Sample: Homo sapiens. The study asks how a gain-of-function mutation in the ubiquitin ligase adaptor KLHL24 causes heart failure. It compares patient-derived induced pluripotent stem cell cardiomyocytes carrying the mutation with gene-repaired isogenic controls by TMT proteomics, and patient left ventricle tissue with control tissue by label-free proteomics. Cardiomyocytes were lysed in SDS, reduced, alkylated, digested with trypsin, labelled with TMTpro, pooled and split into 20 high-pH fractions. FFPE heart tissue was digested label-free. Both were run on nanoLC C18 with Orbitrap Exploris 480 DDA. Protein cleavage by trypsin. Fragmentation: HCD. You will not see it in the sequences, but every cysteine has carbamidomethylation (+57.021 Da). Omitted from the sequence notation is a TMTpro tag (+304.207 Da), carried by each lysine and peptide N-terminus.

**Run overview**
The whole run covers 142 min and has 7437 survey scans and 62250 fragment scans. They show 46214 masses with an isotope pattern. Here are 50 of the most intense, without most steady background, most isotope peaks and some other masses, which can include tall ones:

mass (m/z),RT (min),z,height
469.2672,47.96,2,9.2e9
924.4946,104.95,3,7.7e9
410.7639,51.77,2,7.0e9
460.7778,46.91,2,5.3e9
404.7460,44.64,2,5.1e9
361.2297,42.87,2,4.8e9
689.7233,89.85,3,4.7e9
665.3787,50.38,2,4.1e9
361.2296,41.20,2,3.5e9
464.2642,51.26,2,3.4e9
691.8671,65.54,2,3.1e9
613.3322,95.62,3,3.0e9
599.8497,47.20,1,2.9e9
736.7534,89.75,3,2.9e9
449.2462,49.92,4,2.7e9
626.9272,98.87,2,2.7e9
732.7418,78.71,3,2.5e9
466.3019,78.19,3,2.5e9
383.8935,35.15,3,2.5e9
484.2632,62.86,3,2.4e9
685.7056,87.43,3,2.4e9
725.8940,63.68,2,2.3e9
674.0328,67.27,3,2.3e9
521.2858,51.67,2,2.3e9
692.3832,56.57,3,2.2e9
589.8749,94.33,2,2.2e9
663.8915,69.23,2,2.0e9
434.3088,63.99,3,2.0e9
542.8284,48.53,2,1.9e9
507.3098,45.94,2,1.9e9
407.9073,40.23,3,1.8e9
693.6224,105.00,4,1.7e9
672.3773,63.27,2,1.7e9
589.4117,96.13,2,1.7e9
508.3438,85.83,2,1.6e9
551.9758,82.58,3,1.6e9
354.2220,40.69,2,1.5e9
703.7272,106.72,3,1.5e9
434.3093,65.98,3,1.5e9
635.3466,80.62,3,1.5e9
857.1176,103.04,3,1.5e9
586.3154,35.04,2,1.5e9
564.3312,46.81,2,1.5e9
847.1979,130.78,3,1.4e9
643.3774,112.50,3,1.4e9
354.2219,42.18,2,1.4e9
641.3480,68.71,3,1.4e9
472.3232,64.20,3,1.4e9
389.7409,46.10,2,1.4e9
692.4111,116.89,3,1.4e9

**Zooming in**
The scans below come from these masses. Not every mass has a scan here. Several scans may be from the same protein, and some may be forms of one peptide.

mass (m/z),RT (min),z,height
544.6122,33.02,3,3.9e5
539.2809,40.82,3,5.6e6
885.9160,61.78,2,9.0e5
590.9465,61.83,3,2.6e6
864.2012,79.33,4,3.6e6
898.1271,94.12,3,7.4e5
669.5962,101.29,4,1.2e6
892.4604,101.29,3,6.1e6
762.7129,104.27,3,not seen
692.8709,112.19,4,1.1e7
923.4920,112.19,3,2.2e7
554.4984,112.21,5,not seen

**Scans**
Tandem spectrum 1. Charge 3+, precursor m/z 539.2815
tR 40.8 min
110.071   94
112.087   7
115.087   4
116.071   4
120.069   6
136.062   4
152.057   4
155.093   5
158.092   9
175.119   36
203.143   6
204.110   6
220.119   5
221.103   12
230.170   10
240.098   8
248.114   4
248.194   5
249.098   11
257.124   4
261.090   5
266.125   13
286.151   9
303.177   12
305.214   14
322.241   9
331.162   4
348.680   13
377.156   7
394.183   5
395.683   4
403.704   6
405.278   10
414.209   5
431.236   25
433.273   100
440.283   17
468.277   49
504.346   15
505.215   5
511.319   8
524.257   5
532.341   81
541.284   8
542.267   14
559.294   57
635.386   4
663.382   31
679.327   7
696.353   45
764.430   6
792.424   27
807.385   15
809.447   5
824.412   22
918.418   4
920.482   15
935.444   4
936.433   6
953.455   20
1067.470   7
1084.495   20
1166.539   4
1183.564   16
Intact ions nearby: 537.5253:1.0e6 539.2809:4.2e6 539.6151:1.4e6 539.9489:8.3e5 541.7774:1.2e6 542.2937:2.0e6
Interpretation: QVMEQHQQQR
Confidence in the match: very strong, 99%
Source protein: Ena/VASP-like protein (EVL, Q9UI08)
Matched peaks:
- Imm-H, 110.071
- Imm-R-NH3, 112.087
- y(1)-NH3, 158.092
- y(1), 175.119
- int QQ, 257.124
- int ME, 261.090
- int QH, 266.125
- y(2)-NH3, 286.151
- y(2), 303.177
- intact tag, 305.214
- y(5)^2, 348.680
- int QHQ, 394.183
- a(1), 405.278
- y(3)-NH3, 414.209
- y(3), 431.236
- b(1), 433.273
- a(2), 504.346
- b(2), 532.341
- y(4)-H2O, 541.284
- y(4)-NH3, 542.267
- y(4), 559.294
- a(3), 635.386
- b(3), 663.382
- y(5)-NH3, 679.327
- y(5), 696.353
- a(4), 764.430
- b(4), 792.424
- y(6)-NH3, 807.385
- y(6), 824.412
- b(5), 920.482
- y(7)-H2O, 935.444
- y(7)-NH3, 936.433
- y(7), 953.455
- y(8)-NH3, 1067.470
- y(8), 1084.495
- y(9)-NH3, 1166.539
- y(9), 1183.564

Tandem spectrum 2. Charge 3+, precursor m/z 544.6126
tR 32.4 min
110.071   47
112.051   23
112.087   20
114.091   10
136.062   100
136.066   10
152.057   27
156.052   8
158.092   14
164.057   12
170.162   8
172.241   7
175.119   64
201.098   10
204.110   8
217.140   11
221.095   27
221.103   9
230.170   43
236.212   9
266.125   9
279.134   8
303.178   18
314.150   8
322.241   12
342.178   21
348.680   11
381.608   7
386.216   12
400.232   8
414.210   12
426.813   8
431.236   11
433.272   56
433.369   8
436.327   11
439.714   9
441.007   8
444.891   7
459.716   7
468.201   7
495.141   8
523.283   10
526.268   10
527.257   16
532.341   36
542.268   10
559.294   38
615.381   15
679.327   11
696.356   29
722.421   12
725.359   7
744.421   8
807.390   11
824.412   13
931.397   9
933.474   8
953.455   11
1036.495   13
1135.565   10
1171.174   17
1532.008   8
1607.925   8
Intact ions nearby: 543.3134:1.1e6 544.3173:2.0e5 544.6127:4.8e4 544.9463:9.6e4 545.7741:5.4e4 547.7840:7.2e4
Compared with scan 1, this peptide measures about 15.99 Da heavier. Shared peaks include that scan's y(1), y(2), y(3), y(4), y(5), y(5)^2, y(6) and y(7).
Interpretation: QVM(ox)EQHQQQR
Confidence in the match: very strong, 99%
Source protein: Ena/VASP-like protein (EVL, Q9UI08)
Matched peaks:
- Imm-H, 110.071
- Imm-R-NH3, 112.087
- y(1)-NH3, 158.092
- y(1), 175.119
- y(2), 303.178
- y(5)^2, 348.680
- y(3)-NH3, 414.210
- y(3), 431.236
- b(1), 433.272
- precursor-CH4SO^3, 523.283
- b(2), 532.341
- y(4)-NH3, 542.268
- y(4), 559.294
- b(3)-CH4SO, 615.381
- y(5)-NH3, 679.327
- y(5), 696.356
- b(4)-CH4SO, 744.421
- y(6)-NH3, 807.390
- y(6), 824.412
- y(7), 953.455
- y(8)-CH4SO, 1036.495
- y(9)-CH4SO, 1135.565

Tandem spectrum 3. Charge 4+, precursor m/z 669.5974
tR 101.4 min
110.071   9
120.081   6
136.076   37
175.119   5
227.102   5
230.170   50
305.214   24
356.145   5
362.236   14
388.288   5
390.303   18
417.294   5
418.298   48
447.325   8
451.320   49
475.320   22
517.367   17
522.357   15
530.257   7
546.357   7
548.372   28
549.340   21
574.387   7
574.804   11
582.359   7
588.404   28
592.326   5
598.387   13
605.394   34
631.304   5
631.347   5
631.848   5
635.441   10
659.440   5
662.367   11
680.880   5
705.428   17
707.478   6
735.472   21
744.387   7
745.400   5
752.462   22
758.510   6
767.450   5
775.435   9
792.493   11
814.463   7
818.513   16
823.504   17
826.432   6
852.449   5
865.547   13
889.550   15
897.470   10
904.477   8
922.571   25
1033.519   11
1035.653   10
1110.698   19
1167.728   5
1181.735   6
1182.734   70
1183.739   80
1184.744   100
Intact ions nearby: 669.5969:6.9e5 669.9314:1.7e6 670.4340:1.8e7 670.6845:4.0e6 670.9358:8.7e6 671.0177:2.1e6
Interpretation: QYGTISHGIVEVDPMLTPEER
Confidence in the match: strong, 90%
Source protein: Amyloid beta precursor like protein 2 (APLP2, Q06481)
Matched peaks:
- Imm-H, 110.071
- Imm-Y, 136.076
- y(1), 175.119
- intact tag, 305.214
- y(4), 530.257
- b(8)^2, 574.804
- y(5), 631.304
- b(9)^2, 631.347
- b(9)^2 isotope, 631.848
- b(10)^2, 680.880
- y(6), 744.387
- b(11)^2, 745.400
- b(13)^2, 852.449

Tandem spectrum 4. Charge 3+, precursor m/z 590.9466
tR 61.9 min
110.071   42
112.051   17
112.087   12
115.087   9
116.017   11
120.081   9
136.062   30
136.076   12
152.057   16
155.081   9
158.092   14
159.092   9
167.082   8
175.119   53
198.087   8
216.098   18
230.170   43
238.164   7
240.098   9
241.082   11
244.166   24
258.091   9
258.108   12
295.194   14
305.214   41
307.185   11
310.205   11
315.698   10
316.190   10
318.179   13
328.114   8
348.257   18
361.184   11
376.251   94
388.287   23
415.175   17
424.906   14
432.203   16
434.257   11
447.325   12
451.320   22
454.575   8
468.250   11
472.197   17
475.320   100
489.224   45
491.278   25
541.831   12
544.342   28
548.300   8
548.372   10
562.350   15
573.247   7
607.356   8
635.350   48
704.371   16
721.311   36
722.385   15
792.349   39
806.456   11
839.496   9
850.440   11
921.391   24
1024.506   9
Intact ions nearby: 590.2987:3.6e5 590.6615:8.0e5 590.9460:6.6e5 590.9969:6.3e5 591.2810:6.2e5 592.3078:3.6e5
Interpretation: AVCSQEAMTGPCR
Confidence in the match: very strong, 99%
Source protein: Amyloid beta precursor like protein 2 (APLP2, Q06481)
Matched peaks:
- Imm-R-NH3, 112.087
- int GP, 155.081
- y(1)-NH3, 158.092
- y(1), 175.119
- int SQ-H2O, 198.087
- int SQ, 216.098
- int QE-H2O, 240.098
- int PC, 258.091
- int QE, 258.108
- intact tag, 305.214
- a(1), 348.257
- b(1), 376.251
- y(3)-NH3, 415.175
- y(3), 432.203
- a(2), 447.325
- y(4)-NH3, 472.197
- b(2), 475.320
- y(4), 489.224
- y(5)-NH3, 573.247
- a(3), 607.356
- b(3), 635.350
- b(4)-H2O, 704.371
- y(6), 721.311
- b(4), 722.385
- y(7), 792.349
- b(5), 850.440
- y(8), 921.391

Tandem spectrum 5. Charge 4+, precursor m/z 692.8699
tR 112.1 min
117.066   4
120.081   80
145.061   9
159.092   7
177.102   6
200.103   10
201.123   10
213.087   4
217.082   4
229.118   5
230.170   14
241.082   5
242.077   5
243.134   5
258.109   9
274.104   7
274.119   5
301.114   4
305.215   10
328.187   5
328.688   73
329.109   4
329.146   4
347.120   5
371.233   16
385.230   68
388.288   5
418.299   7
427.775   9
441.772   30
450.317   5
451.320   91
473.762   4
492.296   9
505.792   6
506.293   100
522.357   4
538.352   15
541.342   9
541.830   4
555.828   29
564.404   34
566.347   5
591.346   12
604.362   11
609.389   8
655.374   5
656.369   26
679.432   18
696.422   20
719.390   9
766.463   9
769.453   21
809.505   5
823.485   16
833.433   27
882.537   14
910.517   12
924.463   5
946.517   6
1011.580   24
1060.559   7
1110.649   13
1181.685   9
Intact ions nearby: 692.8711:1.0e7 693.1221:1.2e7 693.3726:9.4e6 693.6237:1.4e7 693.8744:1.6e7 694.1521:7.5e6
Interpretation: HVDLLEVAQETDGFSGSDLK
Confidence in the match: very strong, 99%
Source protein: Outer mitochondrial transmembrane helix translocase (ATAD1, Q8NBU5)
Matched peaks:
- int SG-CO, 117.066
- Imm-F, 120.081
- int SG, 145.061
- int AQ, 200.103
- int DL-CO, 201.123
- int TD, 217.082
- int DL, 229.118
- int LE, 243.134
- int QE, 258.109
- int TDG, 274.104
- intact tag, 305.215
- int VDL, 328.187
- b(3)^2, 328.688
- int AQE, 329.146
- int SGSD, 347.120
- b(4)^2, 385.230
- b(5)^2, 441.772
- y(1), 451.320
- b(6)^2, 506.293
- b(2), 541.342
- b(7)^2, 555.828
- y(2), 564.404
- b(8)^2, 591.346
- b(9)^2, 655.374
- b(3), 656.369
- y(3), 679.432
- y(4), 766.463
- b(4), 769.453
- y(5), 823.485
- b(5), 882.537
- y(6), 910.517
- b(6), 1011.580
- b(7), 1110.649
- b(8), 1181.685

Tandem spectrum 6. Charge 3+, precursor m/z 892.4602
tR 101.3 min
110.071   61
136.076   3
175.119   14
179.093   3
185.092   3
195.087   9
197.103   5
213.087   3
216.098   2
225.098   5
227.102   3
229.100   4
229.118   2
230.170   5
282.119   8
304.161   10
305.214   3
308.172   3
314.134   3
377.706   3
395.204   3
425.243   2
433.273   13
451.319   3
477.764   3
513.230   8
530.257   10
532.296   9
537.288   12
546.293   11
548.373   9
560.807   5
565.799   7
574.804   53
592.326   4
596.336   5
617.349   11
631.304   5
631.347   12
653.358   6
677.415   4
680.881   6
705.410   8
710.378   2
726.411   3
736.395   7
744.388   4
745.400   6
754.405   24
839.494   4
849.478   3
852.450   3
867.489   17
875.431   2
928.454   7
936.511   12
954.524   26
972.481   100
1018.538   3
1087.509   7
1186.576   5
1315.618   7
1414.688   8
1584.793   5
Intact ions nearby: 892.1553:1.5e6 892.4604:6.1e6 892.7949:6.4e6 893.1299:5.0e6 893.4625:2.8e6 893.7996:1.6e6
The same neutral mass as scan 3, at another charge and at about the same time. The peaks in common include scan 3's b(9)^2, b(10)^2, b(11)^2, b(13)^2, y(1), y(4), y(5) and y(6).
Interpretation: QYGTISHGIVEVDPMLTPEER
Confidence in the match: very strong, 99%
Source protein: Amyloid beta precursor like protein 2 (APLP2, Q06481)
Matched peaks:
- Imm-H, 110.071
- Imm-Y, 136.076
- y(1), 175.119
- int DP-CO, 185.092
- int HG, 195.087
- int SH-CO, 197.103
- int DP, 213.087
- int SH, 225.098
- int PE, 227.102
- int PM, 229.100
- int VE, 229.118
- int SHG, 282.119
- y(2), 304.161
- intact tag, 305.214
- int HGI, 308.172
- int ISHG, 395.204
- b(1), 433.273
- y(4)-NH3, 513.230
- y(4), 530.257
- b(7)-H2O^2, 537.288
- b(7)^2, 546.293
- b(8)-H2O^2, 565.799
- b(8)^2, 574.804
- b(2), 596.336
- y(5), 631.304
- b(9)^2, 631.347
- b(3), 653.358
- b(10)^2, 680.881
- a(4), 726.411
- b(4)-H2O, 736.395
- y(6), 744.388
- b(11)^2, 745.400
- b(4), 754.405
- a(5), 839.494
- b(5)-H2O, 849.478
- b(13)^2, 852.450
- b(5), 867.489
- y(7), 875.431
- b(6)-H2O, 936.511
- b(6), 954.524
- y(8), 972.481
- y(9), 1087.509
- y(10), 1186.576
- y(11), 1315.618
- y(12), 1414.688
- y(14), 1584.793

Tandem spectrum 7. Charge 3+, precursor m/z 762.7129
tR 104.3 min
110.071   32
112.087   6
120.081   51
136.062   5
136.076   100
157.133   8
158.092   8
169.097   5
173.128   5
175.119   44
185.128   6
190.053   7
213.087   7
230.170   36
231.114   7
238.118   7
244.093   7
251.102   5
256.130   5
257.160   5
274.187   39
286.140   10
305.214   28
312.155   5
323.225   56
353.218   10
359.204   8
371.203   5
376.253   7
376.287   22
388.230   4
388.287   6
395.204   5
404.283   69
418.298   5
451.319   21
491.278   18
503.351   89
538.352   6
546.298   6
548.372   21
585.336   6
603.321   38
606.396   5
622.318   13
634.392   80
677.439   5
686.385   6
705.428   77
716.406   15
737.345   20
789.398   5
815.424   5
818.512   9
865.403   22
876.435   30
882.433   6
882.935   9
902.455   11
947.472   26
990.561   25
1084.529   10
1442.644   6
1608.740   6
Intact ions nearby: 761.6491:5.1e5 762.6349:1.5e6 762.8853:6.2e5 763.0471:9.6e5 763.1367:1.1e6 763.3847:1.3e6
Interpretation: ADMDQFTASISETPVDVR
Confidence in the match: very strong, 99%
Source protein: Amyloid beta precursor like protein 2 (APLP2, Q06481)
Matched peaks:
- Imm-R-NH3, 112.087
- Imm-F, 120.081
- y(1)-NH3, 158.092
- y(1), 175.119
- y(2)-NH3, 257.160
- y(2), 274.187
- intact tag, 305.214
- int PVD, 312.155
- y(3)-H2O, 371.203
- b(1), 376.253
- b(2), 491.278
- y(5), 585.336
- b(3), 622.318
- y(6), 686.385
- b(4), 737.345
- y(7), 815.424
- b(5), 865.403
- y(8), 902.455

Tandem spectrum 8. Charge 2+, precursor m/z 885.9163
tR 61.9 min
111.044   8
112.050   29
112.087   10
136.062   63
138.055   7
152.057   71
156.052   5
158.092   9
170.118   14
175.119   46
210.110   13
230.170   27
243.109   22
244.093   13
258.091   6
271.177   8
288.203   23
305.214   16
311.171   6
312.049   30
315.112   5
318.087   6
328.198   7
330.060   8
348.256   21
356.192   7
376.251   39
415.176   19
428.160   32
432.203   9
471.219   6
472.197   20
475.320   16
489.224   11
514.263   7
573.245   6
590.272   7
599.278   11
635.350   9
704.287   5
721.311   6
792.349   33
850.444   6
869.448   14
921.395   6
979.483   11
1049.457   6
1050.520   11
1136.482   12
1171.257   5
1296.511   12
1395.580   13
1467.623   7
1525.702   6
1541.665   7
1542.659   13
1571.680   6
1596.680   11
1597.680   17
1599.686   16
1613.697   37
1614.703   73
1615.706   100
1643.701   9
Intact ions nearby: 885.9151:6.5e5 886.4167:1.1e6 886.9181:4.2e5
The same neutral mass as scan 4, in a different charge state and at about the same time. Recurring here: scan 4's b(3), b(5), y(1), y(3), y(4), y(6), y(7) and y(8).
Interpretation: AVCSQEAMTGPCR
Confidence in the match: very strong, 99%
Source protein: Amyloid beta precursor like protein 2 (APLP2, Q06481)
Matched peaks:
- Imm-R-NH3, 112.087
- y(1)-NH3, 158.092
- y(1), 175.119
- intact tag, 305.214
- int GPC, 315.112
- a(1), 348.256
- b(1), 376.251
- y(3)-NH3, 415.176
- y(3), 432.203
- y(4)-NH3, 472.197
- b(2), 475.320
- y(4), 489.224
- y(5)-NH3, 573.245
- y(5), 590.272
- b(3), 635.350
- y(6)-NH3, 704.287
- y(6), 721.311
- y(7), 792.349
- b(5), 850.444
- y(8), 921.395
- b(6), 979.483
- y(9), 1049.457
- b(7), 1050.520
- y(10), 1136.482
- y(11), 1296.511
- y(12), 1395.580

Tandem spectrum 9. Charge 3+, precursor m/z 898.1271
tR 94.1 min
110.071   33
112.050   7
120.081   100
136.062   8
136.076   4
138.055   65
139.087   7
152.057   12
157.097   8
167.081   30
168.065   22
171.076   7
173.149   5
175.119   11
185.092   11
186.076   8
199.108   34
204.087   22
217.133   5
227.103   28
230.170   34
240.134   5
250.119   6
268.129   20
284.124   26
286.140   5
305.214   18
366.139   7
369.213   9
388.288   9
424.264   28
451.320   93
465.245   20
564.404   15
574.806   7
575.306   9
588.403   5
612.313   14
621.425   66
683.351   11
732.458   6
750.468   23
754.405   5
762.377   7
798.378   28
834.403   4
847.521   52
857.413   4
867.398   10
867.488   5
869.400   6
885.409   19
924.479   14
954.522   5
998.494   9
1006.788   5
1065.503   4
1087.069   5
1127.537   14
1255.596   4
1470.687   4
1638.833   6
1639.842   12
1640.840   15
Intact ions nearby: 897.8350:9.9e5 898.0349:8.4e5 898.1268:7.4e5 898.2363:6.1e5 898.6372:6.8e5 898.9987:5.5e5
Interpretation: QYGTISHGIVEVDPM(ox)LTPEER via the M+1 peak
Confidence in the match: very weak, 25%
Next best: QYGTISHGIVEVDP(ox)MLTPEER via the M+1 peak - very weak, 5%; QYGTISHGIVEVDPMLTP(ox)EER via the M+1 peak - very weak, 5%
Too few site-determining ions to place the modification firmly.
Source protein: Amyloid beta precursor like protein 2 (APLP2, Q06481), if the peptide is right
Matched peaks (top candidate):
- Imm-H, 110.071
- Imm-Y, 136.076
- y(1), 175.119
- intact tag, 305.214
- b(8)^2, 574.806
- b(8)^2 isotope, 575.306
- b(4), 754.405
- b(5), 867.488
- y(8)-CH4SO, 924.479
- b(6), 954.522

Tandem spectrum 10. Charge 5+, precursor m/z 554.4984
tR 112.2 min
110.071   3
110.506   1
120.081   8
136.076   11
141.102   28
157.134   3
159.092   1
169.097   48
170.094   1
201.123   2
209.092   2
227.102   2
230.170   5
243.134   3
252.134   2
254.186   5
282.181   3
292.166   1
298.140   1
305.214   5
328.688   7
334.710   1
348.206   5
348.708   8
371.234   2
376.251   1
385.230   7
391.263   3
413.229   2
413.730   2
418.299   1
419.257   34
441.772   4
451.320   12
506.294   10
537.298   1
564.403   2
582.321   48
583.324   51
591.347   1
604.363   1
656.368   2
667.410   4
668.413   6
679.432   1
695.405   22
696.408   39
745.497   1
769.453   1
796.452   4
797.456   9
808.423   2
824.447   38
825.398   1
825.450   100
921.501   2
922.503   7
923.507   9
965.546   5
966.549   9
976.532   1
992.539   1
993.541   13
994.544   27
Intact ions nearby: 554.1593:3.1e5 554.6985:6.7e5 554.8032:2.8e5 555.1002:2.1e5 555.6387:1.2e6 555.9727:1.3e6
The same neutral mass as scan 5, at another charge and at about the same time. The peaks in common include scan 5's b(4), b(4)^2, b(5)^2, b(6)^2, b(8)^2, y(1), y(2) and y(3).
Interpretation: HVDLLEVAQETDGFSGSDLK
Confidence in the match: strong, 90%
Source protein: Outer mitochondrial transmembrane helix translocase (ATAD1, Q8NBU5)
Matched peaks:
- Imm-H, 110.071
- Imm-F, 120.081
- intact tag, 305.214
- b(3)^2, 328.688
- b(4)^2, 385.230
- b(5)^2, 441.772
- y(1), 451.320
- b(6)^2, 506.294
- y(2), 564.403
- b(8)^2, 591.347
- b(3), 656.368
- y(3), 679.432
- b(4), 769.453

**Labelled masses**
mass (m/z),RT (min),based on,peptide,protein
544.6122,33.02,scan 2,QVM(ox)EQHQQQR,EVL
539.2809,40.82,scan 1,QVMEQHQQQR,EVL
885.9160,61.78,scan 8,AVCSQEAMTGPCR,APLP2
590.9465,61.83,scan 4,AVCSQEAMTGPCR,APLP2
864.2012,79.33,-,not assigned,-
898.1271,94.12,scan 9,QYGTISHGIVEVDPM(ox)LTPEER via the M+1 peak (only a guess),"APLP2, if the peptide is right"
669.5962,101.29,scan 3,QYGTISHGIVEVDPMLTPEER,APLP2
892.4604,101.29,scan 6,QYGTISHGIVEVDPMLTPEER,APLP2
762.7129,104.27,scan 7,ADMDQFTASISETPVDVR,APLP2
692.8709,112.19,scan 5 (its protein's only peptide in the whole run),HVDLLEVAQETDGFSGSDLK,ATAD1 (rests on one peptide)
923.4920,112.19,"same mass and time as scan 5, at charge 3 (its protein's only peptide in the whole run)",HVDLLEVAQETDGFSGSDLK,ATAD1 (rests on one peptide)
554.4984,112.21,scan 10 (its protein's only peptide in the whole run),HVDLLEVAQETDGFSGSDLK,ATAD1 (rests on one peptide)

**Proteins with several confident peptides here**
- Scans 3, 4, 6, 7 and 8: 3 peptides of Amyloid beta precursor like protein 2 (APLP2, Q06481). These scans cover residues 308-320, 570-587 and 720-740 of its 763 residues. Scan 9 may belong here too.